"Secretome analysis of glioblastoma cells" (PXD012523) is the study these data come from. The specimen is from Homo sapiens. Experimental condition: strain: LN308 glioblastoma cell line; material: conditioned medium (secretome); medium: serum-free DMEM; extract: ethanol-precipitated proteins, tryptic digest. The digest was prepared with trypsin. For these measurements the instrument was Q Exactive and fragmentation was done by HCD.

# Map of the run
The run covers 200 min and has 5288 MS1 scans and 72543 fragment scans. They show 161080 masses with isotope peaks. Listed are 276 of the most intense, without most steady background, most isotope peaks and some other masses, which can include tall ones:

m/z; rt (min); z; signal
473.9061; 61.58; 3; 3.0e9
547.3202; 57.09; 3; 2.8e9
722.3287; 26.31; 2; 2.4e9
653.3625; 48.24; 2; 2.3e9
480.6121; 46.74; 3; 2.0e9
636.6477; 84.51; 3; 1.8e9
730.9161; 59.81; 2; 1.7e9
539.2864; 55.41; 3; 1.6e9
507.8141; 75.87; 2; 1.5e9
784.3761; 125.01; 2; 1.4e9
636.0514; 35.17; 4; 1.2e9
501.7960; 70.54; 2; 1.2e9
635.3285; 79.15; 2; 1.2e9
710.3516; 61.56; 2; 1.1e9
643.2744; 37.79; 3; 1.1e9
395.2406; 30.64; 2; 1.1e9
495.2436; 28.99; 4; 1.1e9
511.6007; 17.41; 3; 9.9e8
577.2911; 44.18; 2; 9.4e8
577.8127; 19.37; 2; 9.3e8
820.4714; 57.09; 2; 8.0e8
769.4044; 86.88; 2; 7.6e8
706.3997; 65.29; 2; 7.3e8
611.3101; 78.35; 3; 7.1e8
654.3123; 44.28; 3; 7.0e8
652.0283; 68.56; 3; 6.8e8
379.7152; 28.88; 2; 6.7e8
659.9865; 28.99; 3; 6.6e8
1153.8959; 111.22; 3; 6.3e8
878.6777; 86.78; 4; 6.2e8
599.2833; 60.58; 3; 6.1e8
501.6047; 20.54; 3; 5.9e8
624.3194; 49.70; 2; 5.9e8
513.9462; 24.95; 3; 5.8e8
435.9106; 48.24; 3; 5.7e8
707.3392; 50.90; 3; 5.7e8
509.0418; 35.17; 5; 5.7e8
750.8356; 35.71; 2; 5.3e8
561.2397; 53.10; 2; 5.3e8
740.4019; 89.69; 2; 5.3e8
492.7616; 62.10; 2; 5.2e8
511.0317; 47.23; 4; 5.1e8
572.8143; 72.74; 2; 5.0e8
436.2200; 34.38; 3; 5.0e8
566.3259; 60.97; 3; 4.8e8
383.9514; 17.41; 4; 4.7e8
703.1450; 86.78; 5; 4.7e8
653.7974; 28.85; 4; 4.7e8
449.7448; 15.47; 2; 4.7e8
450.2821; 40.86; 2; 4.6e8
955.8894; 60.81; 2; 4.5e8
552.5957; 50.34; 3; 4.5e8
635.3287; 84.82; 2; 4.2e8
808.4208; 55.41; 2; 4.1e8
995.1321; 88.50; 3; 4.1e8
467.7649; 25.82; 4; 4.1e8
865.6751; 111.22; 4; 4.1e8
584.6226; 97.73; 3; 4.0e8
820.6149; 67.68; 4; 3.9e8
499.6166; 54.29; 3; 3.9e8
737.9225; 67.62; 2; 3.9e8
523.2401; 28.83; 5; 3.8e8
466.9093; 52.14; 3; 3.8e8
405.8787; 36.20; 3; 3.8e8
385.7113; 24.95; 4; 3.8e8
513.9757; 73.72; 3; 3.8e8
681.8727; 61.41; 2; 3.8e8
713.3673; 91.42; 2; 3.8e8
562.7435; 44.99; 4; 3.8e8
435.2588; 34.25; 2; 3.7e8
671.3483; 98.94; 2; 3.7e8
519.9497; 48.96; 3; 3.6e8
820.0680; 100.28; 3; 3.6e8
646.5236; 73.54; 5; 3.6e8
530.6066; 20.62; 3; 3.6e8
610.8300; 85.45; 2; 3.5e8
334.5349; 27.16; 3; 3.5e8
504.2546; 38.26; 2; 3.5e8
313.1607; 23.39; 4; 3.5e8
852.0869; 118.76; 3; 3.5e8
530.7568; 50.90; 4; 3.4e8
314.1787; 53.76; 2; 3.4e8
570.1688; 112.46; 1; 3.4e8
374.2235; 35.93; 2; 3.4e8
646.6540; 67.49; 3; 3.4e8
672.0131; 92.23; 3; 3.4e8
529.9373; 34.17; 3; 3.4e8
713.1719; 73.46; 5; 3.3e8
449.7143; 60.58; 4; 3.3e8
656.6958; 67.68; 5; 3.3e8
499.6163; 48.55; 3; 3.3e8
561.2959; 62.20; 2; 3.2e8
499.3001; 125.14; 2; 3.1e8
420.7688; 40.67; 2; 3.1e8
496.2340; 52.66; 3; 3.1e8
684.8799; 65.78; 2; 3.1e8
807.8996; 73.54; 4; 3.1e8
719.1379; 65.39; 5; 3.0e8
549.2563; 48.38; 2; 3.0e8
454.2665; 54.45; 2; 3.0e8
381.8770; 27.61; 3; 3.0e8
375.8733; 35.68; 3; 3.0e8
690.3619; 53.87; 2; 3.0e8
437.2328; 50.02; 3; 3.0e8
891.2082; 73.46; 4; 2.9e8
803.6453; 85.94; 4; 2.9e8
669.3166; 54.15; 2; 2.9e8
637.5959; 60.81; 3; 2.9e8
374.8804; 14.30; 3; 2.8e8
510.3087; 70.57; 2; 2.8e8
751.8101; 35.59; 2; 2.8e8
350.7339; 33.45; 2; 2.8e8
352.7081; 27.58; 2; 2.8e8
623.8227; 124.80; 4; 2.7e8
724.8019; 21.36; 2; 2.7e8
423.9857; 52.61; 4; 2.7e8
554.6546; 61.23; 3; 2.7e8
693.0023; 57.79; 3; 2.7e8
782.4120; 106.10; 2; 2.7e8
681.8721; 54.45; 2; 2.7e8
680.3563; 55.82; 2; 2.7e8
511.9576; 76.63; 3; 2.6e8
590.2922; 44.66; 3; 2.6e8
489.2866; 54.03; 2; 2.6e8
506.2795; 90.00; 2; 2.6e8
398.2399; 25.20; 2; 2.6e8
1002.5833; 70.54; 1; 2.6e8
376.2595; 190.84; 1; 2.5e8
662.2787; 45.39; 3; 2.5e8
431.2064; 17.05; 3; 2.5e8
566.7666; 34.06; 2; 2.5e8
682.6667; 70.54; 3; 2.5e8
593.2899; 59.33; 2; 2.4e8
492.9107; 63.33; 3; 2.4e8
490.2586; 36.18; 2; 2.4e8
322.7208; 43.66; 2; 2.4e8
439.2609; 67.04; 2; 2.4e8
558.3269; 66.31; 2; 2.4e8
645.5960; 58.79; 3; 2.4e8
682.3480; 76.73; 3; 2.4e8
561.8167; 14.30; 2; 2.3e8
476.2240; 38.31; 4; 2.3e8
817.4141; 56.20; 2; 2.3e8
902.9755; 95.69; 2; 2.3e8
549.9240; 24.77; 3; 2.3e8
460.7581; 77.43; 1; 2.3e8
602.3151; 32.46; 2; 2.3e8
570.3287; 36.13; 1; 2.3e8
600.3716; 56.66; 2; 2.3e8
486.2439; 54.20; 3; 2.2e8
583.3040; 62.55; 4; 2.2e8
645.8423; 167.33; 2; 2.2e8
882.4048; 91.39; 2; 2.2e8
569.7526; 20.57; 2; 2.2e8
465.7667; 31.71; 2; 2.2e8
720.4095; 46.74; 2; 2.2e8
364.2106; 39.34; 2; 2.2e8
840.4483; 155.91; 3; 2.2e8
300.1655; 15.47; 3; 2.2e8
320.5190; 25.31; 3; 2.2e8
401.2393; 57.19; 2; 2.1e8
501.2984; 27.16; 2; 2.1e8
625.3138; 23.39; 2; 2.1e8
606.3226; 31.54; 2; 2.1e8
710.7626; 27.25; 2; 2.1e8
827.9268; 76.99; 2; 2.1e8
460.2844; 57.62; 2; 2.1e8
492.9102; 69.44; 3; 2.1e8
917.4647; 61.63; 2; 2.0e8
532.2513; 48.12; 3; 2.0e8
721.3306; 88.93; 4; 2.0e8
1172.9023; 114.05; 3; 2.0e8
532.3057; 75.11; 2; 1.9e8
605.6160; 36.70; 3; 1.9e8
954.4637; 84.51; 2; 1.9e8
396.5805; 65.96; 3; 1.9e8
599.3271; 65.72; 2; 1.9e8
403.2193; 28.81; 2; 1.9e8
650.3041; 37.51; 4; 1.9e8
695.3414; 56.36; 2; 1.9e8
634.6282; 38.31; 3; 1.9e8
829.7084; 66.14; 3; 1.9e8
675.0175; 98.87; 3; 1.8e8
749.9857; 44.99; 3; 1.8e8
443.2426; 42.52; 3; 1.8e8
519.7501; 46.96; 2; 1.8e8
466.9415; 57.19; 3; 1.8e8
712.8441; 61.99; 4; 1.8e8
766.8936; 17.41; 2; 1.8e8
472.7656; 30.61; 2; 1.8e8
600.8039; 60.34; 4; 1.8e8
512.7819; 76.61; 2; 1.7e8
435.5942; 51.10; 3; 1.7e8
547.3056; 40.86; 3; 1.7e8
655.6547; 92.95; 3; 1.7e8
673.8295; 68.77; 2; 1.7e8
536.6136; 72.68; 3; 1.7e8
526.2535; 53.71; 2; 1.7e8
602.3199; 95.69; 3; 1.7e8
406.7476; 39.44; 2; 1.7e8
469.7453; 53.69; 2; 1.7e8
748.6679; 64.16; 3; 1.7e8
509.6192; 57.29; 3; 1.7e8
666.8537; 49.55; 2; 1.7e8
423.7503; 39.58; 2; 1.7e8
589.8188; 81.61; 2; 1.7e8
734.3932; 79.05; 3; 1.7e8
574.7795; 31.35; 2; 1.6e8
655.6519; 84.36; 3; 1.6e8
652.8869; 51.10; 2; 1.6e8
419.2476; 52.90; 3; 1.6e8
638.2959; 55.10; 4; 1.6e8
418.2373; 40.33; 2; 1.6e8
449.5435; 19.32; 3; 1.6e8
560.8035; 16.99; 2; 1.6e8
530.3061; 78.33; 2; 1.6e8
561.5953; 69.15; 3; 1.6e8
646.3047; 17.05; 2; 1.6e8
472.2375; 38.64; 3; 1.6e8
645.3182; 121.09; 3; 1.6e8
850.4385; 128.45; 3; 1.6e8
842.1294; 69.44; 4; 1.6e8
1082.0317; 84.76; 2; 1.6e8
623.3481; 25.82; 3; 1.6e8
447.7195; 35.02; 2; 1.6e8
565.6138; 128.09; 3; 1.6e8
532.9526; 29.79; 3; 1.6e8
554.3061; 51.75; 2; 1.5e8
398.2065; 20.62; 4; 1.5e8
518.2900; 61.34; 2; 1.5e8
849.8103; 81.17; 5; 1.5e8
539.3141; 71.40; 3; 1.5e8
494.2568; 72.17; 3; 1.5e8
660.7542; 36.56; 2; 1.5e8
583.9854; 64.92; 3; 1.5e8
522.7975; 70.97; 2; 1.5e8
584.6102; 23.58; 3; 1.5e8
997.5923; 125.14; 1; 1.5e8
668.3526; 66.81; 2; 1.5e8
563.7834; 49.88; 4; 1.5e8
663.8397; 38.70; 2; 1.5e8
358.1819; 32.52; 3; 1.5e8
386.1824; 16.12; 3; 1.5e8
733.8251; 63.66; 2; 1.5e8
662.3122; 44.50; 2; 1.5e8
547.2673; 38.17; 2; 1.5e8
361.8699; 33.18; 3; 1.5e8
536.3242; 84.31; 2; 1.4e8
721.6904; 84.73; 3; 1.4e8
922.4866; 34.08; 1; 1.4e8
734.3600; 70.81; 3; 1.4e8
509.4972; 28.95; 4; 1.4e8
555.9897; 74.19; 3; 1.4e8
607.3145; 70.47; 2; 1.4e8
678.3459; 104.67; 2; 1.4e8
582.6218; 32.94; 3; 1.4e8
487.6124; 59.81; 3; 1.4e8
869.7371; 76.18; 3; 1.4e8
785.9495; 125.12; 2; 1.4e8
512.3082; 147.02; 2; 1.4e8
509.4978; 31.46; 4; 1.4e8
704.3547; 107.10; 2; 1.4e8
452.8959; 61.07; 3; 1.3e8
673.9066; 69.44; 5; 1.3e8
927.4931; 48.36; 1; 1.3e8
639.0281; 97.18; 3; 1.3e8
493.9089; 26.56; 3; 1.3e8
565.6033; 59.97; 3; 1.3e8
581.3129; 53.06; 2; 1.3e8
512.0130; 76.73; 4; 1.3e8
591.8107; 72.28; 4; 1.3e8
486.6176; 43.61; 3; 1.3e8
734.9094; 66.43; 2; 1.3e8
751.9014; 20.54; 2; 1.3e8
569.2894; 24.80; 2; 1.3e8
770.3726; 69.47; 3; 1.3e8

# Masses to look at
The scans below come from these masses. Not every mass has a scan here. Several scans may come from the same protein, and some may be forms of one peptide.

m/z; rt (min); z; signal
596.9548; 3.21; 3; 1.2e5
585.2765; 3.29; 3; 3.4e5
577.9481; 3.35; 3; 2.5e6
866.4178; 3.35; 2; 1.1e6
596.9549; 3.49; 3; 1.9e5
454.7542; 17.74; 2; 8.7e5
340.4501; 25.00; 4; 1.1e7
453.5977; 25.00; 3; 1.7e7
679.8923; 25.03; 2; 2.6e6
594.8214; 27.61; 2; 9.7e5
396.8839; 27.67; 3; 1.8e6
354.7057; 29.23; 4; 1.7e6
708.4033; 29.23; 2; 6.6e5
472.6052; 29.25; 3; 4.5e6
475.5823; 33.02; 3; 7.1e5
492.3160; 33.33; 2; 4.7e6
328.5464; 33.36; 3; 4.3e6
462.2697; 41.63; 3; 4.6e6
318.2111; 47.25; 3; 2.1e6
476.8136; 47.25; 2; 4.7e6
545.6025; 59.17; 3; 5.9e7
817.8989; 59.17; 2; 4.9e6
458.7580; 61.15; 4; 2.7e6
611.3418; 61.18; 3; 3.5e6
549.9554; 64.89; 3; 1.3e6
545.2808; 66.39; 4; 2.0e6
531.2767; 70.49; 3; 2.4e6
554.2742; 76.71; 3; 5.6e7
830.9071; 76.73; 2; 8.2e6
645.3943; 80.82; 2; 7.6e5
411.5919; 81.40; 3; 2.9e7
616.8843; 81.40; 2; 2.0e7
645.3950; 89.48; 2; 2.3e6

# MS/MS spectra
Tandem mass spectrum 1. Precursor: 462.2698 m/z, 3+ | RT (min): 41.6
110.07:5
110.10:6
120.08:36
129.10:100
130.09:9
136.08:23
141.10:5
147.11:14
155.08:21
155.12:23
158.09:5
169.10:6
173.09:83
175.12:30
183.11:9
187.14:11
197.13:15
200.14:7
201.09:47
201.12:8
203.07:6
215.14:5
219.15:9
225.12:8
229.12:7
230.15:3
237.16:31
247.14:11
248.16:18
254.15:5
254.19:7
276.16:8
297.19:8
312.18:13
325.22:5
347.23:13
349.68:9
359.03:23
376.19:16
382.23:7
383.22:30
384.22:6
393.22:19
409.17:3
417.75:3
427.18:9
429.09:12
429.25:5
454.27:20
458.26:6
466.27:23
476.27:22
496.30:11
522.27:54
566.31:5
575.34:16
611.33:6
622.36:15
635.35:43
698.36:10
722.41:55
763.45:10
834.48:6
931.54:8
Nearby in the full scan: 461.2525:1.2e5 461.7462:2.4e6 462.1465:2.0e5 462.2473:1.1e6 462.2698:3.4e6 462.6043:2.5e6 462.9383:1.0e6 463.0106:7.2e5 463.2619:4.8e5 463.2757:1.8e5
Assigned peaks:
- 120.08: F immonium
- 158.09: y1-17
- 175.12: y1
- 237.16: b2-17
- 254.19: b2
- 276.16: b5^2
- 297.19: internal PAK
- 325.22: b3
- 382.23: y6^2
- 393.22: y3
- 417.75: y7^2
- 454.27: b4
- 466.27: y8^2
- 522.27: y4
- 566.31: y10^2
- 622.36: b6
- 635.35: y5
- 763.45: y6
- 834.48: y7
- 931.54: y8
Best hit: (+26)-VKAEPAKIEAFR
Estimated confidence: 85%
Source protein: Phosphoglycerate kinase 1 (PGK1, P00558)

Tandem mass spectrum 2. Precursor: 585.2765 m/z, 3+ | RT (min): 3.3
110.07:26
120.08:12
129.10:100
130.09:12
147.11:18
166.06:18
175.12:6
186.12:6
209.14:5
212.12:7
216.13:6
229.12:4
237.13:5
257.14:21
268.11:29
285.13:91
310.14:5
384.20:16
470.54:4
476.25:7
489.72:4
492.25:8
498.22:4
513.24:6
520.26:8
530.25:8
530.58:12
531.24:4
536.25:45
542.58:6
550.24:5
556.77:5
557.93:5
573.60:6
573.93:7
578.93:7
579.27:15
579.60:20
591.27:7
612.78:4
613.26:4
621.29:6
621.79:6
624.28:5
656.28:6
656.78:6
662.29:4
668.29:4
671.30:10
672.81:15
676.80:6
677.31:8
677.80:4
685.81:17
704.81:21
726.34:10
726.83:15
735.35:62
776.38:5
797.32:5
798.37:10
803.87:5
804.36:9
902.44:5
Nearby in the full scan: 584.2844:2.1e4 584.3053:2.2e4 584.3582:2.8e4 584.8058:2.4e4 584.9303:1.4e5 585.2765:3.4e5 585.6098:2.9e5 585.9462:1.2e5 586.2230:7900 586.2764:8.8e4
Assigned peaks: nothing assigned
Best hit: unknown

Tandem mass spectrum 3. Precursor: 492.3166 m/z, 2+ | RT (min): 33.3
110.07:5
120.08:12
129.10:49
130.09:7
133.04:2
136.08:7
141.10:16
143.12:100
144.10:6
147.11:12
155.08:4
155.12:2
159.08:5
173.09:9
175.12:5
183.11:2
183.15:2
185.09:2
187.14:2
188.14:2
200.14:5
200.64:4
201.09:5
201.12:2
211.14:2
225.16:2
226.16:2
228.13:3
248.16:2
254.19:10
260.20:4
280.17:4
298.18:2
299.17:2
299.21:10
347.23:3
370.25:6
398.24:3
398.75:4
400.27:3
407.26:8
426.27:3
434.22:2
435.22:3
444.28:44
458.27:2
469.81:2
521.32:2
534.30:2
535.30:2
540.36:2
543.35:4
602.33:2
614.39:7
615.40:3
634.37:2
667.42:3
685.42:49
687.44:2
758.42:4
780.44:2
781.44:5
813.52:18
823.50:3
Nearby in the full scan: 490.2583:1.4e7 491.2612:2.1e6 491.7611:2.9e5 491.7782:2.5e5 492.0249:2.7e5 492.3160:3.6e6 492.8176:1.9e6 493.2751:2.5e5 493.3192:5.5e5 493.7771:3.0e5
Assigned peaks:
- 129.10: y1-18
- 130.09: y1-17
- 143.12: a1
- 147.11: y1
- 183.11: internal SI-18
- 185.09: internal PS
- 200.14: internal KA
- 201.12: internal SI
- 260.20: y2
- 280.17: internal PSI-18
- 298.18: internal PSI
- 299.21: b2
- 347.23: y3
- 370.25: b3
- 398.75: y8-17^2
- 407.26: y8^2
- 426.27: y4-18
- 444.28: y4
- 543.35: y5
- 614.39: y6
- 667.42: y7-18
- 685.42: y7
- 813.52: y8
Best hit: (cam)-IKAAVPSIK
Estimated confidence: 90%
Source protein: Phosphoglycerate kinase 1 (PGK1, P00558)

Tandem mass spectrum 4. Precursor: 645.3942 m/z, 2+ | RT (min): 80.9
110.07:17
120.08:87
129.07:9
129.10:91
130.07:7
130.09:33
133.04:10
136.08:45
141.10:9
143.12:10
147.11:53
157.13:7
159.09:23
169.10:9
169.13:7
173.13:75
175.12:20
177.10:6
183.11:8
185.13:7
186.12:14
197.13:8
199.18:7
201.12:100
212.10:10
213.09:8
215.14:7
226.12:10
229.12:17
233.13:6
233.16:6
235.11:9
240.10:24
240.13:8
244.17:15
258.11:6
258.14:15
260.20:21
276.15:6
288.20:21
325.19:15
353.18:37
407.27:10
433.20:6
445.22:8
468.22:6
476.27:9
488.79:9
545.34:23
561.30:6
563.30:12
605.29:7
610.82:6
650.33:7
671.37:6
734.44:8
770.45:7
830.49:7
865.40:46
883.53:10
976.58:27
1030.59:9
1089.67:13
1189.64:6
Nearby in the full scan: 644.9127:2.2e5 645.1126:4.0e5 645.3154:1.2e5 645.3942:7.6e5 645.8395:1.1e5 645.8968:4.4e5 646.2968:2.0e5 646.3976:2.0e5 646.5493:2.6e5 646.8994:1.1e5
Assigned peaks:
- 120.08: F immonium
- 129.10: y1-18
- 130.09: y1-17
- 147.11: y1
- 173.13: a2
- 183.11: b2-18
- 201.12: b2
- 260.20: y2
- 407.27: y3
- 488.79: y8^2
- 545.34: y9^2
- 671.37: b6
- 734.44: y6
- 770.45: b7
- 883.53: b8
- 976.58: y8
- 1030.59: b9
- 1089.67: y9
Best hit: SLLGK(cam)DVLFLK
Estimated confidence: 70%
Source protein: Phosphoglycerate kinase 1 (PGK1, P00558) (or a close relative), if the peptide is right

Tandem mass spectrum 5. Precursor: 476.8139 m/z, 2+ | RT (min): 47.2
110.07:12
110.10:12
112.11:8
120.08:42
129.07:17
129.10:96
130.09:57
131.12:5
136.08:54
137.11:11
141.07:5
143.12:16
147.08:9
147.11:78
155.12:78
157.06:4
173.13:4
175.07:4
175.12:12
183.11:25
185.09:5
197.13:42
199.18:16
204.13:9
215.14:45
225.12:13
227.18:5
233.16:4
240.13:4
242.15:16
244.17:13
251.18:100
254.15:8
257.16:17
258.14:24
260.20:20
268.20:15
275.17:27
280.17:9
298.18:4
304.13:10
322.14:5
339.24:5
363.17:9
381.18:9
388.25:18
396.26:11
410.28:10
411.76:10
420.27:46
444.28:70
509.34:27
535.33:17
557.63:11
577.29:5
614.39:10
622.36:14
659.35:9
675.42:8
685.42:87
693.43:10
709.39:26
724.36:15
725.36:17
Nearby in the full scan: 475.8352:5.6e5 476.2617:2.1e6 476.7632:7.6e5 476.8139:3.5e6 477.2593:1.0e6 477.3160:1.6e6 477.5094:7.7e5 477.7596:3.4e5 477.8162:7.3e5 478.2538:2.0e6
Compared with scan 3, the neutral mass is about 31.01 Da lighter. Shared peaks include that scan's y1, y2, y4, y6 and y7. Moved by the same mass: scan 3's b2 to 268.20, b3 to 339.24.
Assigned peaks:
- 112.11: a1
- 129.10: y1-18
- 130.09: y1-17
- 147.11: y1
- 197.13: b4-17^2
- 242.15: internal AAV
- 251.18: b2-17
- 260.20: y2
- 268.20: b2
- 280.17: internal PSI-18
- 298.18: internal PSI
- 339.24: b3
- 410.28: b4
- 444.28: y4
- 509.34: b5
- 614.39: y6
- 675.42: b7-18
- 685.42: y7
- 693.43: b7
Best hit: (+26)-IKAAVPSIK
Estimated confidence: 85%
Source protein: Phosphoglycerate kinase 1 (PGK1, P00558)

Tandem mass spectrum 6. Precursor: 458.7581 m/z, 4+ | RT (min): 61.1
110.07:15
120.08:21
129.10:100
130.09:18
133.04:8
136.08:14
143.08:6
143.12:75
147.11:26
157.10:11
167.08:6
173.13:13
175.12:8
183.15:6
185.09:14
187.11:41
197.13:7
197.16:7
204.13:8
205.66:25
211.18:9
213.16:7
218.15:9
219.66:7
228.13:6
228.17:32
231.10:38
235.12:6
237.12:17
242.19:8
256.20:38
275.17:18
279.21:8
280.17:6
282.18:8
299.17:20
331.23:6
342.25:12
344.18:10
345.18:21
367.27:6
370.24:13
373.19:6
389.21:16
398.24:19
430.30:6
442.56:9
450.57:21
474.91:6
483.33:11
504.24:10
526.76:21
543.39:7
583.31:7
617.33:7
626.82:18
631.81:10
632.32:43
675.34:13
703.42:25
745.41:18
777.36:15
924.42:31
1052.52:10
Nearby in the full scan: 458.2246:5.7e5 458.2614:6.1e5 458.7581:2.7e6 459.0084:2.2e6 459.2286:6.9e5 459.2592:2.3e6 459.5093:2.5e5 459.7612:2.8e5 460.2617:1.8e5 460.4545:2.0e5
Assigned peaks:
- 120.08: F immonium
- 129.10: y1-18
- 130.09: y1-17
- 133.04: C(cam) immonium
- 147.11: y1
- 218.15: y2
- 242.19: b2
- 275.17: y3
- 282.18: b6-17^2
- 370.24: internal KAAV
- 389.21: y4
- 450.57: y12^3
- 483.33: b5
- 504.24: y5
- 526.76: y9^2
- 583.31: y10^2
- 617.33: y6
- 626.82: y11^2
- 675.34: y12^2
- 777.36: y7
- 924.42: y8
- 1052.52: y9
Best hit: IKAAVPSIKFC(cam)LDNGAK
Estimated confidence: 99%
Source protein: Phosphoglycerate kinase 1 (PGK1, P00558)

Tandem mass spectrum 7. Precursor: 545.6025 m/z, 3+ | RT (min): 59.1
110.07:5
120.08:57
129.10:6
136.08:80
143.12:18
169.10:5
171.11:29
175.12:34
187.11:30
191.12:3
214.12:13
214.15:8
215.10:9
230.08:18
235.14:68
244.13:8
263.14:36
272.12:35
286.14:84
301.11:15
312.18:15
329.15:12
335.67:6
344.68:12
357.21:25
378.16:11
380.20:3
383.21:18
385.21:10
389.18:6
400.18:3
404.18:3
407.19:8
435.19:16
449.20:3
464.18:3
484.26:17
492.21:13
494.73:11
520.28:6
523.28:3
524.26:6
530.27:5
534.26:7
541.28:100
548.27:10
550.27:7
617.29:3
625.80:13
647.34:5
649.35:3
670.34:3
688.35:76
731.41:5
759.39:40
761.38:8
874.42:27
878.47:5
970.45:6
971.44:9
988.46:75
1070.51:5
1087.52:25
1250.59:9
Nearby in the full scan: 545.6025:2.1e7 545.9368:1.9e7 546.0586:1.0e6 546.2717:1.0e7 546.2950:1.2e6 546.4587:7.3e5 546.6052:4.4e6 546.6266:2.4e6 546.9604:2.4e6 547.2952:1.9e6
Assigned peaks:
- 110.07: H immonium
- 120.08: F immonium
- 136.08: Y immonium
- 143.12: a2
- 171.11: b2
- 175.12: y1
- 187.11: internal DV-28
- 214.12: internal VN
- 215.10: internal DV
- 230.08: internal ND
- 235.14: internal VY-28
- 263.14: internal VY
- 272.12: internal GDV
- 286.14: b3
- 301.11: internal NDA
- 312.18: y2
- 329.15: internal VND
- 335.67: y6-18^2
- 344.68: y6^2
- 357.21: a4
- 378.16: internal DVY
- 380.20: y7^2
- 383.21: y3
- 385.21: b4
- 400.18: internal VNDA
- 435.19: internal GDVY
- 484.26: y4
- 492.21: internal YVND
- 494.73: y9^2
- 520.28: a5
- 523.28: y5-18
- 524.26: y5-17
- 530.27: b5-18
- 541.28: y5
- 548.27: b5
- 617.29: y11-17^2
- 625.80: y11^2
- 647.34: b6
- 670.34: y6-18
- 688.35: y6
- 759.39: y7
- 761.38: b7
- 874.42: y8
- 970.45: y9-18
- 971.44: y9-17
- 988.46: y9
- 1070.51: y10-17
- 1087.52: y10
- 1250.59: y11
Best hit: LGDVYVNDAFGTAHR
Estimated confidence: 99%
Source protein: Phosphoglycerate kinase 1 (PGK1, P00558) (or a close relative)

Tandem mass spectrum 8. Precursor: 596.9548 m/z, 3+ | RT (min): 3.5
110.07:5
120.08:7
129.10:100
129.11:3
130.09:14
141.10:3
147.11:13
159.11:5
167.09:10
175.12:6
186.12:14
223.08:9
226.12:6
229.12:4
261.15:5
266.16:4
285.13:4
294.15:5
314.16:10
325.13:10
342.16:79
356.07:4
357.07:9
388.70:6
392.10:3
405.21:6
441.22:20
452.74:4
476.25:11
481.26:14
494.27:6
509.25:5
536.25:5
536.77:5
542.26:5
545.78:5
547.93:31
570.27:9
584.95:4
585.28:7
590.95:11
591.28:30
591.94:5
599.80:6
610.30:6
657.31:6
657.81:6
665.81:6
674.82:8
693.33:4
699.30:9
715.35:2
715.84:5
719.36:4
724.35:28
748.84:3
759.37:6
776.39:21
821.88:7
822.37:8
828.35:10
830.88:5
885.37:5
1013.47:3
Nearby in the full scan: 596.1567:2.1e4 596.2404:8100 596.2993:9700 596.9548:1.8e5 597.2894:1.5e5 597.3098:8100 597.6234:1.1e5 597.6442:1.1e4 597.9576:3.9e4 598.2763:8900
Assigned peaks:
- 110.07: H immonium
- 120.08: F immonium
- 129.10: y1-18
- 130.09: y1-17
- 147.11: y1
- 186.12: internal GK
- 229.12: internal VE
- 261.15: y2
- 266.16: internal H(cam)V-28
- 294.15: internal H(cam)V
- 314.16: a2
- 342.16: b2
- 388.70: y8^2
- 405.21: y4
- 441.22: b3
- 452.74: y9^2
- 476.25: y5
- 481.26: y10^2
- 536.77: y11-18^2
- 545.78: y11^2
- 547.93: y15^3
- 570.27: b4
- 590.95: precursor-18^3
- 591.28: y6
- 599.80: b10^2
- 610.30: y12^2
- 657.31: b11^2
- 657.81: b11^2 M+1
- 665.81: y13-18^2
- 674.82: y13^2
- 699.30: b5
- 715.35: y14-18^2
- 715.84: y14-17^2
- 719.36: y7
- 724.35: y14^2
- 759.37: y8-17
- 776.39: y8
- 821.88: b15^2
- 822.37: b15^2 M+1
- 828.35: b6
- 885.37: b7
- 1013.47: b8
Best hit: FH(cam)VEEEGKGKDASGNK
Estimated confidence: 60%
Competing matches: (cam)-FHVEEEGKGKDASGNK - 15%
Same sequence; the site is what is uncertain.
Source protein: Phosphoglycerate kinase 1 (PGK1, P00558), if the peptide is right

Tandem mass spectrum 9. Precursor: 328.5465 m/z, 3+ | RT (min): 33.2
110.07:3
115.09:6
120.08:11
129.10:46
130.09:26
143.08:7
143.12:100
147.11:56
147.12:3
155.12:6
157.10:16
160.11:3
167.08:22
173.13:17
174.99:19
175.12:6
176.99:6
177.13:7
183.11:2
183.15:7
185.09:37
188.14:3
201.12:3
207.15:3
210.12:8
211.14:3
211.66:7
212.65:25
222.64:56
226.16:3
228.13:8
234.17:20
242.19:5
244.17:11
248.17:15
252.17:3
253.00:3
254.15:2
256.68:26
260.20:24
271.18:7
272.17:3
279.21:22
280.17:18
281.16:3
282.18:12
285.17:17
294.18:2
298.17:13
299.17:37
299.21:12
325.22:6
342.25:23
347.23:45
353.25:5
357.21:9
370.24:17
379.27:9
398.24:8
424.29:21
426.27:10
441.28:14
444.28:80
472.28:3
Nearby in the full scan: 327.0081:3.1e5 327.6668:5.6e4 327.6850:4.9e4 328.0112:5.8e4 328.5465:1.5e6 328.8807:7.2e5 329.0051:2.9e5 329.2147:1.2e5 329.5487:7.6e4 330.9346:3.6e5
The same neutral mass as scan 3, at another charge and at about the same time. Recurring here: scan 3's b2, b3, y1, y2, y3 and y4.
Assigned peaks:
- 115.09: internal AA-28
- 129.10: y1-18
- 130.09: y1-17
- 143.08: internal AA
- 143.12: a1
- 147.11: y1
- 157.10: internal PS-28
- 167.08: internal PS-18
- 173.13: internal SI-28
- 183.11: internal SI-18
- 185.09: internal PS
- 201.12: internal SI
- 222.64: y4^2
- 242.19: y2-18
- 260.20: y2
- 271.18: internal KAA
- 280.17: internal PSI-18
- 282.18: b2-17
- 298.17: internal PSI
- 299.21: b2
- 342.25: a3
- 347.23: y3
- 370.24: b3
- 426.27: y4-18
- 441.28: b4
- 444.28: y4
Best hit: (cam)-IKAAVPSIK
Estimated confidence: 60%
Competing matches: IK(cam)AAVPSIK - 10%
Same sequence; the site is what is uncertain.
Source protein: Phosphoglycerate kinase 1 (PGK1, P00558), if the peptide is right

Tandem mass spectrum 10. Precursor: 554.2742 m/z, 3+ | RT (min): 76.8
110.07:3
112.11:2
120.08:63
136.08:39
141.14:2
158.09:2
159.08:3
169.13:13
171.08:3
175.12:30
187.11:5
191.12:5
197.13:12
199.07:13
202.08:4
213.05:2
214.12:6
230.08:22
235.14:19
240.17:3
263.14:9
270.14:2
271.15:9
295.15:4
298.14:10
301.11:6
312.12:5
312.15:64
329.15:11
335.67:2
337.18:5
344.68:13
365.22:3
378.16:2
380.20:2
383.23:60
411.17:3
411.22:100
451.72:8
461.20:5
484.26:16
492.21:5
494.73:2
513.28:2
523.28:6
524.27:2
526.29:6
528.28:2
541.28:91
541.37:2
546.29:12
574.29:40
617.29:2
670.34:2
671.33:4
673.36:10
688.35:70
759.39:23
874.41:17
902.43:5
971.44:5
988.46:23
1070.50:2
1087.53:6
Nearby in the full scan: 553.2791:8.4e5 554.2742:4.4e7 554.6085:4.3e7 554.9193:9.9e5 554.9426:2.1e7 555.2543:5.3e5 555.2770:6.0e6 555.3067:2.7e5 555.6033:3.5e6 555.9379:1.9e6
Compared with scan 7, the neutral mass is about 26.02 Da heavier. Recurring here: scan 7's y6, y6^2, y7, y7^2, y8, y9, y9^2 and y10. Shifted by that mass: that scan's b2 to 197.13, b3 to 312.15, b4 to 411.22, b5 to 574.29, b6 to 673.36.
Assigned peaks:
- 110.07: H immonium
- 112.11: a1
- 120.08: F immonium
- 136.08: Y immonium
- 158.09: y1-17
- 159.08: internal GT
- 169.13: a2
- 175.12: y1
- 197.13: b2
- 202.08: internal ND-28
- 214.12: internal VN
- 230.08: internal ND
- 235.14: internal VY-28
- 263.14: internal VY
- 271.15: y5^2
- 295.15: y2-17
- 301.11: internal NDA
- 312.15: b3
- 329.15: internal VND
- 335.67: y6-18^2
- 344.68: y6^2
- 378.16: internal DVY
- 380.20: y7^2
- 383.23: a4
- 411.22: b4
- 484.26: y4
- 492.21: internal YVND
- 494.73: y9^2
- 523.28: y5-18
- 541.28: y5
- 546.29: a5
- 574.29: b5
- 670.34: y6-18
- 671.33: y6-17
- 673.36: b6
- 688.35: y6
- 759.39: y7
- 874.41: y8
- 902.43: b8
- 988.46: y9
- 1070.50: y10-17
- 1087.53: y10
Best hit: (+26)-LGDVYVNDAFGTAHR
Estimated confidence: 90%
Source protein: Phosphoglycerate kinase 1 (PGK1, P00558) (or a close relative)

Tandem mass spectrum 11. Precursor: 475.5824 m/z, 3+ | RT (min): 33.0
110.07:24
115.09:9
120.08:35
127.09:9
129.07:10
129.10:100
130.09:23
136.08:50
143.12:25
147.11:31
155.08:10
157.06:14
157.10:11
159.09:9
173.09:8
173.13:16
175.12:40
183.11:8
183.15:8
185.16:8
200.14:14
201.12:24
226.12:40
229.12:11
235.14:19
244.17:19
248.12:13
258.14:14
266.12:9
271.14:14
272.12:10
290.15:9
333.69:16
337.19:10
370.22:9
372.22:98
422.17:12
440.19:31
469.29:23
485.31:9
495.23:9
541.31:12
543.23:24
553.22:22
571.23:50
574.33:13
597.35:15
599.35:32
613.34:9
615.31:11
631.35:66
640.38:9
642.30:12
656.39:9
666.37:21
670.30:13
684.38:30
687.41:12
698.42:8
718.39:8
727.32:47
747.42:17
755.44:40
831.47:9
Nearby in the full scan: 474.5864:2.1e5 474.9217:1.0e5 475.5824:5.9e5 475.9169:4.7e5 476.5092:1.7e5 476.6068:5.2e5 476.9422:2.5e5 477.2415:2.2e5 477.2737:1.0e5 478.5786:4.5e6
Assigned peaks:
- 110.07: H immonium
- 129.07: b1
- 129.10: y1-18
- 130.09: y1-17
- 147.11: y1
- 258.14: y2-17
- 266.12: b2
- 271.14: internal GVN
- 372.22: y3
- 422.17: b4-18
- 440.19: b4
- 485.31: y4
- 543.23: a5
- 553.22: b5-18
- 571.23: b5
- 599.35: y5
- 642.30: a6
- 670.30: b6
- 698.42: y6
- 727.32: b7
- 755.44: y7
Best hit: (cam)-AHSSMVGVNLPQK
Estimated confidence: 80%
Competing matches: AH(cam)SSMVGVNLPQK - 5%
Same sequence; the site is what is uncertain.
Source protein: Phosphoglycerate kinase 1 (PGK1, P00558)

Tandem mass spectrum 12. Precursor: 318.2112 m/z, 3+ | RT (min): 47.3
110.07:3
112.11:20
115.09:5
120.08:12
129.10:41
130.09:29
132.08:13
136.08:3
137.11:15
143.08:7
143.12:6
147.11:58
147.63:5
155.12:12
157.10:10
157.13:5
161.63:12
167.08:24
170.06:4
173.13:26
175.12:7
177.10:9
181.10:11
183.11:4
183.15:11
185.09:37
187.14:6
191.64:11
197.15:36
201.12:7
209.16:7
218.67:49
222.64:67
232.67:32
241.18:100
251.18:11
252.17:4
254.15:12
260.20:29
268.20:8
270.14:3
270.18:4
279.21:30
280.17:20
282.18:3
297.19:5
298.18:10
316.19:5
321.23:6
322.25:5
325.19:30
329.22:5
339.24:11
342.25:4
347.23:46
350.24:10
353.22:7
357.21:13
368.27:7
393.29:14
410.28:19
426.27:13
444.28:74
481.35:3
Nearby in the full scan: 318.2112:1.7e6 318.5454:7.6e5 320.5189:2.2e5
Same neutral mass as scan 5, in a different charge state and at about the same time. Recurring here: scan 5's b2, b3, b4, y1, y2 and y4.
Assigned peaks:
- 112.11: a1
- 129.10: y1-18
- 130.09: y1-17
- 147.11: y1
- 222.64: y4^2
- 251.18: b2-17
- 260.20: y2
- 268.20: b2
- 280.17: internal PSI-18
- 298.18: internal PSI
- 321.23: b3-18
- 329.22: y3-18
- 339.24: b3
- 347.23: y3
- 410.28: b4
- 426.27: y4-18
- 444.28: y4
Best hit: (+26)-IKAAVPSIK
Estimated confidence: 85%
Source protein: Phosphoglycerate kinase 1 (PGK1, P00558)

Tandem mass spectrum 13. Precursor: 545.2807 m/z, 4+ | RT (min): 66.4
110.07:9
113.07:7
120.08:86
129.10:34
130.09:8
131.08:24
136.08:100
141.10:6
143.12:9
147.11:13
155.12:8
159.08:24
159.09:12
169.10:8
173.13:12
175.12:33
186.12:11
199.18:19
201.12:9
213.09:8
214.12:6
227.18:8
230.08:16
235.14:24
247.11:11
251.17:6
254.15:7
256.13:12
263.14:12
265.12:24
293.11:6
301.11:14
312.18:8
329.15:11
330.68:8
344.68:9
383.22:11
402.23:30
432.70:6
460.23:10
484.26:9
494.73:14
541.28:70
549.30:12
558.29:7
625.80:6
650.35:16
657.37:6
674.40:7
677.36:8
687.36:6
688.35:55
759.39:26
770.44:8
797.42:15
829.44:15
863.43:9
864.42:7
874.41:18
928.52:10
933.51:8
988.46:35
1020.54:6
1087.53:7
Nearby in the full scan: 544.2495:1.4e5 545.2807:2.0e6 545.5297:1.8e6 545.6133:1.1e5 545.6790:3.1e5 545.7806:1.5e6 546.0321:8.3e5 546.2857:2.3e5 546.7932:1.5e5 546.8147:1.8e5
Compared with scan 7, this peptide measures about 543.31 Da heavier. Recurring here: scan 7's y6, y6^2, y7, y8, y9, y9^2, y10 and y11^2. Shifted by that mass: scan 7's b3 to 829.44 (b8 here), b4 to 928.52 (b9 here).
Assigned peaks:
- 110.07: H immonium
- 120.08: F immonium
- 131.08: a2
- 136.08: Y immonium
- 159.08: b2
- 173.13: internal SL-28
- 175.12: y1
- 186.12: internal VN-28
- 201.12: internal SL
- 214.12: internal VN
- 230.08: internal ND
- 235.14: internal VY-28
- 254.15: b3-18
- 263.14: internal VY
- 301.11: internal NDA
- 312.18: y2
- 329.15: internal VND
- 344.68: y6^2
- 383.22: y3
- 484.26: y4
- 494.73: y9^2
- 541.28: y5
- 625.80: y11^2
- 688.35: y6
- 759.39: y7
- 829.44: b8
- 874.41: y8
- 928.52: b9
- 988.46: y9
- 1087.53: y10
Best hit: ASLSK(cam)LGDVYVNDAFGTAHR
Estimated confidence: 55%
Competing matches: ASLSKLGD(cam)VYVNDAFGTAHR - 15%; (cam)-ASLSKLGDVYVNDAFGTAHR - 5%
Same sequence; the site is what is uncertain.
Source protein: Phosphoglycerate kinase 1 (PGK1, P00558) (or a close relative), if the peptide is right

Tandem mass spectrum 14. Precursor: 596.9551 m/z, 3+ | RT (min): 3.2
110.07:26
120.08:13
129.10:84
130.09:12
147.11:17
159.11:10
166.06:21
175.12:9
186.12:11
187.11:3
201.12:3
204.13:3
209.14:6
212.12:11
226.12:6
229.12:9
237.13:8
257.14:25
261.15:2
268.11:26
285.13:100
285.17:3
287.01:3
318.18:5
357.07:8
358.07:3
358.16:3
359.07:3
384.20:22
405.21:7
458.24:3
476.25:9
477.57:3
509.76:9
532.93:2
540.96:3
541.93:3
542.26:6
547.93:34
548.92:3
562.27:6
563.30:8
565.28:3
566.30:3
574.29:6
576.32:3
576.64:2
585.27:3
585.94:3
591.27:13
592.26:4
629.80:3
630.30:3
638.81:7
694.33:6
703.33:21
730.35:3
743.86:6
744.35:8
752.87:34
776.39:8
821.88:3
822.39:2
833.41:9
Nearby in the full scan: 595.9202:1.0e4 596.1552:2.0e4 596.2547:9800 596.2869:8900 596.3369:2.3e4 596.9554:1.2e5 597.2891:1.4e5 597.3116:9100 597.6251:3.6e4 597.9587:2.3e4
Assigned peaks:
- 110.07: H immonium
- 120.08: F immonium
- 129.10: y1-18
- 130.09: y1-17
- 147.11: y1
- 186.12: internal GK
- 201.12: internal VE-28
- 209.14: internal HV-28
- 229.12: internal VE
- 237.13: internal HV
- 257.14: a2
- 261.15: y2
- 285.13: b2
- 318.18: y3
- 358.16: internal VEE
- 384.20: b3
- 405.21: y4
- 458.24: y5-18
- 476.25: y5
- 509.76: y10^2
- 547.93: y15^3
- 565.28: y11-18^2
- 574.29: y11^2
- 591.27: y6
- 629.80: y12-18^2
- 630.30: y12-17^2
- 638.81: y12^2
- 694.33: y13-18^2
- 703.33: y13^2
- 743.86: y14-18^2
- 744.35: y14-17^2
- 752.87: y14^2
- 776.39: y7
- 821.88: b15^2
- 833.41: y8
Best hit: FHVEEEGKGK(cam)DASGNK
Estimated confidence: 65%
Competing matches: FHVEEEGK(cam)GKDASGNK - 5%
Same sequence; the site is what is uncertain.
Source protein: Phosphoglycerate kinase 1 (PGK1, P00558), if the peptide is right

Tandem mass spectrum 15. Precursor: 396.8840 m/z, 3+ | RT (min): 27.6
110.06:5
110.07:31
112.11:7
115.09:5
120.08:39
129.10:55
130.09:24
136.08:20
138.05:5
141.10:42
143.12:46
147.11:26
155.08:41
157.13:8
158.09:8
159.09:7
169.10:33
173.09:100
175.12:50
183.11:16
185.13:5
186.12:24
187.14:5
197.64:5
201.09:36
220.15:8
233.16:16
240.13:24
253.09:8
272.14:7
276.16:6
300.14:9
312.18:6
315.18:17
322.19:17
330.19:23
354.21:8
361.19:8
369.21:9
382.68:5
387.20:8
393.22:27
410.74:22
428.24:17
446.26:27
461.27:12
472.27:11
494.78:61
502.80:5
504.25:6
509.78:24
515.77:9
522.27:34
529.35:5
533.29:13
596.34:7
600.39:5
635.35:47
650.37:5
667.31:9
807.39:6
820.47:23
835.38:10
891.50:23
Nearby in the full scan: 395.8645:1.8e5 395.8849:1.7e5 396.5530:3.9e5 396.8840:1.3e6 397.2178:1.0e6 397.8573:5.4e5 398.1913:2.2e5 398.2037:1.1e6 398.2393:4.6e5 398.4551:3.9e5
Compared with scan 1, the neutral mass is about 196.16 Da lighter. Recurring here: that scan's y1, y3, y4 and y5.
Assigned peaks:
- 120.08: F immonium
- 141.10: internal PA-28
- 158.09: y1-17
- 169.10: internal PA
- 173.09: a2
- 175.12: y1
- 201.09: b2
- 322.19: y2
- 330.19: y8^3
- 354.21: internal PAK(cam)
- 393.22: y3
- 410.74: y6^2
- 446.26: y7^2
- 494.78: y8^2
- 504.25: y4-18
- 522.27: y4
- 596.34: internal PAK(cam)IE
- 635.35: y5
- 820.47: y6
- 891.50: y7
Best hit: AEPAK(cam)IEAFR
Estimated confidence: 90%
Source protein: Phosphoglycerate kinase 1 (PGK1, P00558)

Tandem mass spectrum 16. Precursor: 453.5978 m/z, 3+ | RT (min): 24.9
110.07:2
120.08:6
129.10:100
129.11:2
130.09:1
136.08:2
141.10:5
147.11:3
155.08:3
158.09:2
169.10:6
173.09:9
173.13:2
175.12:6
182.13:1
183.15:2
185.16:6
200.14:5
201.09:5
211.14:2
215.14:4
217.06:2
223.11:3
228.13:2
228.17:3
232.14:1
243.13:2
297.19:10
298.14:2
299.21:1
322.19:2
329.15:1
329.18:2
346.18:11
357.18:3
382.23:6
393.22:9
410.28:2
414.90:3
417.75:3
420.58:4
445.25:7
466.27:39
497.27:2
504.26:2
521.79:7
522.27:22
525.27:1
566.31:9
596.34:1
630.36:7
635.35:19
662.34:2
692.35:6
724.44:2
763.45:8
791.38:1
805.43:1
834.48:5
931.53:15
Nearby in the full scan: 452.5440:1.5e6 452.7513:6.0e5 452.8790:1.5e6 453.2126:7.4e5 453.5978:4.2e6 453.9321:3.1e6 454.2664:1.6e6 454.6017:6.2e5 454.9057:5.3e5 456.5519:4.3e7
Against scan 1, the neutral mass is about 26.02 Da lighter. Shared peaks include that scan's y5, y6, y6^2, y7, y7^2, y8, y8^2 and y10^2. Shifted by that mass: scan 1's b2 to 228.17, b3 to 299.21, b6 to 596.34.
Assigned peaks:
- 120.08: F immonium
- 129.11: R immonium
- 141.10: b3-18^2
- 158.09: y1-17
- 169.10: internal PA
- 173.09: internal AE-28
- 175.12: y1
- 200.14: internal KA
- 201.09: internal AE
- 211.14: b2-17
- 215.14: internal IE-28
- 228.17: b2
- 243.13: internal IE
- 297.19: internal PAK
- 298.14: internal AEP
- 299.21: b3
- 322.19: y2
- 329.18: internal KAE
- 382.23: y6^2
- 393.22: y3
- 410.28: internal PAKI
- 417.75: y7^2
- 420.58: y11^3
- 466.27: y8^2
- 504.26: y4-18
- 521.79: y9-18^2
- 522.27: y4
- 566.31: y10^2
- 596.34: b6
- 630.36: y11^2
- 635.35: y5
- 724.44: b7
- 763.45: y6
- 834.48: y7
- 931.53: y8
Best hit: VKAEPAKIEAFR
Estimated confidence: 99%
Source protein: Phosphoglycerate kinase 1 (PGK1, P00558)

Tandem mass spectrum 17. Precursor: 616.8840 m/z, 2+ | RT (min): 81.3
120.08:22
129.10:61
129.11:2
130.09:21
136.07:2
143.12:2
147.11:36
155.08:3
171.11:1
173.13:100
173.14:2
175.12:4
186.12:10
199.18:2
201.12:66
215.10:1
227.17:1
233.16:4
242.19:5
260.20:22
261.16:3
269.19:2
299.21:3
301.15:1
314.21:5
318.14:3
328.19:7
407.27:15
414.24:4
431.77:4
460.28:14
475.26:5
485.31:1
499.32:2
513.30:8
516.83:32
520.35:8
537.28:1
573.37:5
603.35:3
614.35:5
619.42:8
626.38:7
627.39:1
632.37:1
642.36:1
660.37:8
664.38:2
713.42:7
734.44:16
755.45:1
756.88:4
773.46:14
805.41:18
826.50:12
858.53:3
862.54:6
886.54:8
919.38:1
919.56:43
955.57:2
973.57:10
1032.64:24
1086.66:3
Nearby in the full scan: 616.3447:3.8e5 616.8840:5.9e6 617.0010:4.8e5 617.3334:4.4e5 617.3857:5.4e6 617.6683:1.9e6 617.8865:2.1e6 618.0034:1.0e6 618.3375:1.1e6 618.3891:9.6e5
Assigned peaks:
- 120.08: F immonium
- 129.10: y1-18
- 130.09: y1-17
- 143.12: internal LG-28
- 147.11: y1
- 171.11: internal LG
- 173.13: a2
- 186.12: internal GK
- 199.18: internal LL-28
- 201.12: b2
- 215.10: internal DV
- 227.17: internal LL
- 233.16: internal LF-28
- 242.19: y2-18
- 260.20: y2
- 261.16: internal LF
- 299.21: internal LGK
- 301.15: internal GKD
- 314.21: b3
- 328.19: internal DVL
- 407.27: y3
- 414.24: internal LGKD
- 431.77: y7^2
- 460.28: y8^2
- 475.26: internal DVLF
- 499.32: b5
- 516.83: y9^2
- 520.35: y4
- 573.37: y10^2
- 614.35: b6
- 619.42: y5
- 713.42: b7
- 734.44: y6
- 826.50: b8
- 862.54: y7
- 919.56: y8
- 955.57: b9-18
- 973.57: b9
- 1032.64: y9
- 1086.66: b10
Best hit: SLLGKDVLFLK
Estimated confidence: 99%
Source protein: Phosphoglycerate kinase 1 (PGK1, P00558) (or a close relative)

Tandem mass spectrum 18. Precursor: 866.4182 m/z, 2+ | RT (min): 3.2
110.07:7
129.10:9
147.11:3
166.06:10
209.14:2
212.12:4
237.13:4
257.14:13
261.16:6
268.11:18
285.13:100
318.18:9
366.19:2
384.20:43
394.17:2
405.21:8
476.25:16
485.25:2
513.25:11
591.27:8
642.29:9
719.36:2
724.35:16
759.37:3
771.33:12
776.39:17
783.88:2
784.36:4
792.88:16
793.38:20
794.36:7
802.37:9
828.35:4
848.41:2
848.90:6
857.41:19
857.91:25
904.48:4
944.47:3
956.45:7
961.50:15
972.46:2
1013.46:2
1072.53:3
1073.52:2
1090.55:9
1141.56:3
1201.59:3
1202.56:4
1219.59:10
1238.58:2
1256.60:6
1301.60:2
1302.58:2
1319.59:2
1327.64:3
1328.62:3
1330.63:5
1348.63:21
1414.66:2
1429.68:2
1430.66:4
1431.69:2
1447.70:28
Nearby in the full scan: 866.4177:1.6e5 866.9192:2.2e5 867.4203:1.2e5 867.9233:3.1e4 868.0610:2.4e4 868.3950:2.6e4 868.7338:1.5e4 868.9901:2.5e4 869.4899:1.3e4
Assigned peaks:
- 110.07: H immonium
- 129.10: y1-18
- 147.11: y1
- 209.14: internal HV-28
- 237.13: internal HV
- 257.14: a2
- 261.16: y2
- 285.13: b2
- 318.18: y3
- 366.19: b3-18
- 384.20: b3
- 405.21: y4
- 476.25: y5
- 485.25: a4
- 513.25: b4
- 591.27: y6
- 642.29: b5
- 719.36: y7
- 724.35: y14^2
- 771.33: b6
- 776.39: y8
- 783.88: y15-18^2
- 784.36: b15-18^2
- 792.88: y15^2
- 828.35: b7
- 857.41: precursor-18^2
- 857.91: precursor-17^2
- 904.48: y9
- 956.45: b8
- 961.50: y10
- 1013.46: b9
- 1072.53: y11-18
- 1073.52: y11-17
- 1090.55: y11
- 1141.56: b10
- 1201.59: y12-18
- 1202.56: y12-17
- 1219.59: y12
- 1238.58: b11-18
- 1256.60: b11
- 1330.63: y13-18
- 1348.63: y13
- 1414.66: b13
- 1429.68: y14-18
- 1430.66: y14-17
- 1447.70: y14
Best hit: FHVEEEGKGKDASGNK
Estimated confidence: 99%
Source protein: Phosphoglycerate kinase 1 (PGK1, P00558)

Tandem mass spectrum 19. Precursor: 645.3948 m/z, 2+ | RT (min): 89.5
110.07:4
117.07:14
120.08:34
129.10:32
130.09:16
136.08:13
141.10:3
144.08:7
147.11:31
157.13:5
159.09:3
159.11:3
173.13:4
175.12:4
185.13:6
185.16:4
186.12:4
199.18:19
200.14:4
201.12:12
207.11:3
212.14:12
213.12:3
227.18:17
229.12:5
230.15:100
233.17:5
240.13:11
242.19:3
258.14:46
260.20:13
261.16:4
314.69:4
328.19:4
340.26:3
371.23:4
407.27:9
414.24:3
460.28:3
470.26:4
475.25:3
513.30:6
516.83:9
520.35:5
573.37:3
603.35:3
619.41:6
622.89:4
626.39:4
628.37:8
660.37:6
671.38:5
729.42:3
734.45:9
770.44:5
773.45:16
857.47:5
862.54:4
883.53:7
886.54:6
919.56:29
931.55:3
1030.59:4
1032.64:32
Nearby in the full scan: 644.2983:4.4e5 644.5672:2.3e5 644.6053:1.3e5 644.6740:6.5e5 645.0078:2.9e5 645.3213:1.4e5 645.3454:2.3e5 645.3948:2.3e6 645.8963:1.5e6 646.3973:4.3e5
Against scan 17, this peptide measures about 57.02 Da heavier. The peaks in common include that scan's y5, y6, y7, y8, y8^2, y9, y9^2 and y10^2. Moved by the same mass: scan 17's b2 to 258.14, b3 to 371.23, b6 to 671.38, b7 to 770.44, b8 to 883.53.
Assigned peaks:
- 117.07: a1
- 120.08: F immonium
- 129.10: y1-18
- 130.09: y1-17
- 147.11: y1
- 186.12: internal GK
- 199.18: internal LL-28
- 227.18: internal LL
- 230.15: a2
- 233.17: internal LF-28
- 240.13: b2-18
- 242.19: y2-18
- 258.14: b2
- 260.20: y2
- 261.16: internal LF
- 328.19: internal DVL
- 371.23: b3
- 407.27: y3
- 414.24: internal LGKD
- 460.28: y8^2
- 475.25: internal DVLF
- 516.83: y9^2
- 520.35: y4
- 573.37: y10^2
- 619.41: y5
- 671.38: b6
- 734.45: y6
- 770.44: b7
- 862.54: y7
- 883.53: b8
- 919.56: y8
- 1030.59: b9
- 1032.64: y9
Best hit: (cam)-SLLGKDVLFLK
Estimated confidence: 80%
Source protein: Phosphoglycerate kinase 1 (PGK1, P00558) (or a close relative), if the peptide is right

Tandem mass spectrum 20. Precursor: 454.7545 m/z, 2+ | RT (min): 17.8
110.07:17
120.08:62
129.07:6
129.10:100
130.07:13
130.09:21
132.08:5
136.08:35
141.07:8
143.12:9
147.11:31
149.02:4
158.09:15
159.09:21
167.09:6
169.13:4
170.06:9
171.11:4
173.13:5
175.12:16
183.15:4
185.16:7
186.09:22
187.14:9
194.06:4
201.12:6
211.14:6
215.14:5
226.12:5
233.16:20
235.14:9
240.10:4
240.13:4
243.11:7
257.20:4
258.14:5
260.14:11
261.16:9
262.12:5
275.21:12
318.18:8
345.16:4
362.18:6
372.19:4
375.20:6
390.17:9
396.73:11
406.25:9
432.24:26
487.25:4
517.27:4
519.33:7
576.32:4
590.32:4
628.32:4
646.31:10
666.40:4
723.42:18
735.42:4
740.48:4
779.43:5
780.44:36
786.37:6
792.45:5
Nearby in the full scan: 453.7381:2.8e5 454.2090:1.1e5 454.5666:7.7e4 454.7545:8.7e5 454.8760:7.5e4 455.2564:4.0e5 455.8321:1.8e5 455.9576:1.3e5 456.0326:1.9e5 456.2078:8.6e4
Assigned peaks:
- 120.08: F immonium
- 129.07: b1
- 129.10: y1-18
- 130.09: y1-17
- 147.11: y1
- 158.09: a2
- 186.09: b2
- 243.11: b3
- 257.20: y2-18
- 262.12: internal GGF
- 275.21: y2
- 318.18: internal GFL
- 375.20: internal GGFL
- 390.17: b4
- 406.25: y3
- 519.33: y4
- 666.40: y5
- 723.42: y6
- 780.44: y7
Best hit: (cam)-AGGFLMKK
Estimated confidence: 85%
Source protein: Phosphoglycerate kinase 1 (PGK1, P00558)

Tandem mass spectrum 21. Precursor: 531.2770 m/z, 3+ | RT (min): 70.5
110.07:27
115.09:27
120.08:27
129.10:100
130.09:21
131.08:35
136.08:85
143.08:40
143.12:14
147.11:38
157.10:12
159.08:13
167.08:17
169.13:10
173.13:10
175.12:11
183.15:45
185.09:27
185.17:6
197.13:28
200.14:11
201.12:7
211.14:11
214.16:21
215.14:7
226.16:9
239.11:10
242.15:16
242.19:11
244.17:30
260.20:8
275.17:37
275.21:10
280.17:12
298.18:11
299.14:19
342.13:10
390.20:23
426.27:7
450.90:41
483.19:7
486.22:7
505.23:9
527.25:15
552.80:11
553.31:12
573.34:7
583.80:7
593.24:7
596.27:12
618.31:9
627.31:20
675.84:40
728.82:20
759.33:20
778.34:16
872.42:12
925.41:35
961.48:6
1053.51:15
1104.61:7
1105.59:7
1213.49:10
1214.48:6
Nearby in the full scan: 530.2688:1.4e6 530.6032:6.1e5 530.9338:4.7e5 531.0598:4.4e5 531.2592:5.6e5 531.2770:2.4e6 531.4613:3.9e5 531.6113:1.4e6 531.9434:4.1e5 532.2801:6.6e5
Assigned peaks:
- 115.09: a2
- 120.08: F immonium
- 129.10: y1-18
- 130.09: y1-17
- 143.08: b2
- 147.11: y1
- 200.14: y2-18
- 201.12: y2-17
- 214.16: a3
- 242.15: b3
- 275.17: y3
- 280.17: internal PSI-18
- 298.18: internal PSI
- 390.20: y4
- 426.27: internal PSIK
- 450.90: y12^3
- 505.23: y5
- 527.25: y9^2
- 573.34: internal PSIKF
- 583.80: y10^2
- 618.31: y6
- 627.31: y11^2
- 675.84: y12^2
- 778.34: y7
- 925.41: y8
- 1053.51: y9
Best hit: AAVPSIKFC(cam)LDN(deam)GAK
Estimated confidence: 99%
Source protein: Phosphoglycerate kinase 1 (PGK1, P00558)

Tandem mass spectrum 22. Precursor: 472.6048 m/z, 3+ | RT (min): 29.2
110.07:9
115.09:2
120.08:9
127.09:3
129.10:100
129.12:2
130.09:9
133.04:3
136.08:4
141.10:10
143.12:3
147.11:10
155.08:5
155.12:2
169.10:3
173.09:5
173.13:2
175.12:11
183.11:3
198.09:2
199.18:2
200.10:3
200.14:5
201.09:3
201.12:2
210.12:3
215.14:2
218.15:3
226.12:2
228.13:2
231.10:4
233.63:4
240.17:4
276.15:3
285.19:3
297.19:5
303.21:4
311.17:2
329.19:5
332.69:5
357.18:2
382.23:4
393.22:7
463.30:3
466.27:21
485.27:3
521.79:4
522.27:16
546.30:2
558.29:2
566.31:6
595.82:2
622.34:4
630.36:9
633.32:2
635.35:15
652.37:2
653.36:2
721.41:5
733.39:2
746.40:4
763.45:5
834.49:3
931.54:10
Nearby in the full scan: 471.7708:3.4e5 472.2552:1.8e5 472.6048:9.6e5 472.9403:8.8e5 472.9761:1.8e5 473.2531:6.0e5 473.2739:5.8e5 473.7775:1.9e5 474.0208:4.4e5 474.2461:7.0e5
Relative to scan 16, this peptide measures about 57.02 Da heavier. The peaks in common include scan 16's y5, y6, y6^2, y7, y8, y8^2, y10^2 and y11^2. Moved by the same mass: scan 16's b2 to 285.19, b6 to 653.36.
Assigned peaks:
- 120.08: F immonium
- 129.10: a1
- 141.10: internal PA-28
- 169.10: internal PA
- 173.09: internal AE-28
- 175.12: y1
- 200.14: internal KA
- 201.09: internal AE
- 285.19: b2
- 297.19: internal PAK
- 382.23: y6^2
- 393.22: y3
- 466.27: y8^2
- 485.27: b4
- 521.79: y9-18^2
- 522.27: y4
- 566.31: y10^2
- 630.36: y11^2
- 635.35: y5
- 653.36: b6
- 763.45: y6
- 834.49: y7
- 931.54: y8
Best hit: (cam)-VKAEPAKIEAFR
Estimated confidence: 85%
Source protein: Phosphoglycerate kinase 1 (PGK1, P00558)

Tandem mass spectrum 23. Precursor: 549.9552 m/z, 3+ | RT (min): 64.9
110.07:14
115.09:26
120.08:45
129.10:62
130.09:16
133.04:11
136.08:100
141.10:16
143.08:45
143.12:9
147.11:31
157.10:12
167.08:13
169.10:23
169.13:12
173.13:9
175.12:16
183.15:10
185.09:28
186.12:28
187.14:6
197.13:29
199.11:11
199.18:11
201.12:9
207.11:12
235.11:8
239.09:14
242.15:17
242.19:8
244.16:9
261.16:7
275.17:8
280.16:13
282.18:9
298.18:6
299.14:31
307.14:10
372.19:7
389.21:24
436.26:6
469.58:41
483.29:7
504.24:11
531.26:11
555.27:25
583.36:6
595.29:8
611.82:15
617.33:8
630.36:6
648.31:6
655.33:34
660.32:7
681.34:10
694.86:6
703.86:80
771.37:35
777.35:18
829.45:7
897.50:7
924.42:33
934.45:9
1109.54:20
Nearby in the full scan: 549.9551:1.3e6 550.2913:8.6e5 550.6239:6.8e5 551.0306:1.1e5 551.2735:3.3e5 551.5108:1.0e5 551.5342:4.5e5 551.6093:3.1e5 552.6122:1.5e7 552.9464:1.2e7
Against scan 21, this peptide measures about 56.03 Da heavier. Shared peaks include that scan's b2, b3, y1 and y3. Moved by the same mass, divided by the ion's charge: scan 21's y9 to 1109.54, y9^2 to 555.27, y10^2 to 611.82, y11^2 to 655.33, y12^2 to 703.86.
Assigned peaks:
- 115.09: a2
- 120.08: F immonium
- 129.10: y1-18
- 130.09: y1-17
- 133.04: C(cam) immonium
- 143.08: b2
- 147.11: y1
- 157.10: internal PS-28
- 167.08: internal PS-18
- 169.13: internal VP-28
- 185.09: internal PS
- 197.13: internal VP
- 201.12: y2-17
- 242.15: b3
- 275.17: y3
- 280.16: internal PSI-18
- 298.18: internal PSI
- 372.19: y4-17
- 389.21: y4
- 436.26: b8^2
- 469.58: y12^3
- 483.29: internal PSIK(cam)
- 504.24: y5
- 555.27: y9^2
- 611.82: y10^2
- 617.33: y6
- 630.36: internal PSIK(cam)F
- 655.33: y11^2
- 694.86: y12-18^2
- 703.86: y12^2
- 777.35: y7
- 924.42: y8
- 1109.54: y9
Best hit: AAVPSIK(cam)FC(cam)LDNGAK
Estimated confidence: 90%
Source protein: Phosphoglycerate kinase 1 (PGK1, P00558)

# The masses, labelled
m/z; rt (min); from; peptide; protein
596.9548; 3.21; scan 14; FHVEEEGKGK(cam)DASGNK (uncertain); PGK1, if the peptide is right
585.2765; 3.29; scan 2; not assigned; -
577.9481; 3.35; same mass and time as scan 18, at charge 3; FHVEEEGKGKDASGNK; PGK1
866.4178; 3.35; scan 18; FHVEEEGKGKDASGNK; PGK1
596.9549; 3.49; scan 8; FH(cam)VEEEGKGKDASGNK (uncertain); PGK1, if the peptide is right
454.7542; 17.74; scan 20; (cam)-AGGFLMKK; PGK1
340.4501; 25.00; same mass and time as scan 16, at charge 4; VKAEPAKIEAFR; PGK1
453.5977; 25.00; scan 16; VKAEPAKIEAFR; PGK1
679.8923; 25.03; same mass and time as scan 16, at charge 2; VKAEPAKIEAFR; PGK1
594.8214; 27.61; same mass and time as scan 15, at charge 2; AEPAK(cam)IEAFR; PGK1
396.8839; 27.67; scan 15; AEPAK(cam)IEAFR; PGK1
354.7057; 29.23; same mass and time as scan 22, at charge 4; (cam)-VKAEPAKIEAFR; PGK1
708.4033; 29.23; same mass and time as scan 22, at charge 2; (cam)-VKAEPAKIEAFR; PGK1
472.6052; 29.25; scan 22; (cam)-VKAEPAKIEAFR; PGK1
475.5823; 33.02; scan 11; (cam)-AHSSMVGVNLPQK (site uncertain); PGK1
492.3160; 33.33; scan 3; (cam)-IKAAVPSIK; PGK1
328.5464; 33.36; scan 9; (cam)-IKAAVPSIK (uncertain); PGK1, if the peptide is right
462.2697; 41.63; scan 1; (+26)-VKAEPAKIEAFR; PGK1
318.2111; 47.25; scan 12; (+26)-IKAAVPSIK; PGK1
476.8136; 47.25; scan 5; (+26)-IKAAVPSIK; PGK1
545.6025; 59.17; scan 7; LGDVYVNDAFGTAHR; PGK1 (or a close relative)
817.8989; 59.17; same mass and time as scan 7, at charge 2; LGDVYVNDAFGTAHR; PGK1 (or a close relative)
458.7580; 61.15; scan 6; IKAAVPSIKFC(cam)LDNGAK; PGK1
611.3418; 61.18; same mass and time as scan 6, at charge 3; IKAAVPSIKFC(cam)LDNGAK; PGK1
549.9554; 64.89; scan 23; AAVPSIK(cam)FC(cam)LDNGAK; PGK1
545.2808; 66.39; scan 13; ASLSK(cam)LGDVYVNDAFGTAHR (uncertain); PGK1 (or a close relative), if the peptide is right
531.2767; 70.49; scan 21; AAVPSIKFC(cam)LDN(deam)GAK; PGK1
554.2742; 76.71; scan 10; (+26)-LGDVYVNDAFGTAHR; PGK1 (or a close relative)
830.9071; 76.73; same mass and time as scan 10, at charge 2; (+26)-LGDVYVNDAFGTAHR; PGK1 (or a close relative)
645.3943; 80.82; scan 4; SLLGK(cam)DVLFLK (uncertain); PGK1 (or a close relative), if the peptide is right
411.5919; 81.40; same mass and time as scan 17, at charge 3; SLLGKDVLFLK; PGK1 (or a close relative)
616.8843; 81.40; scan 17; SLLGKDVLFLK; PGK1 (or a close relative)
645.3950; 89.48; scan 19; (cam)-SLLGKDVLFLK (uncertain); PGK1 (or a close relative), if the peptide is right

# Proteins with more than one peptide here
- Scans 1, 3, 5, 6, 7, 10, 11, 12, 15, 16, 17, 18, 20, 21, 22 and 23: 10 peptides of Phosphoglycerate kinase 1 (PGK1, P00558). These scans cover residues 40-56, 87-97, 124-151 and 157-192 of its 417 residues. 2 of the peptides could also come from a close relative. Scans 4, 8, 9, 13, 14 and 19 may belong here too.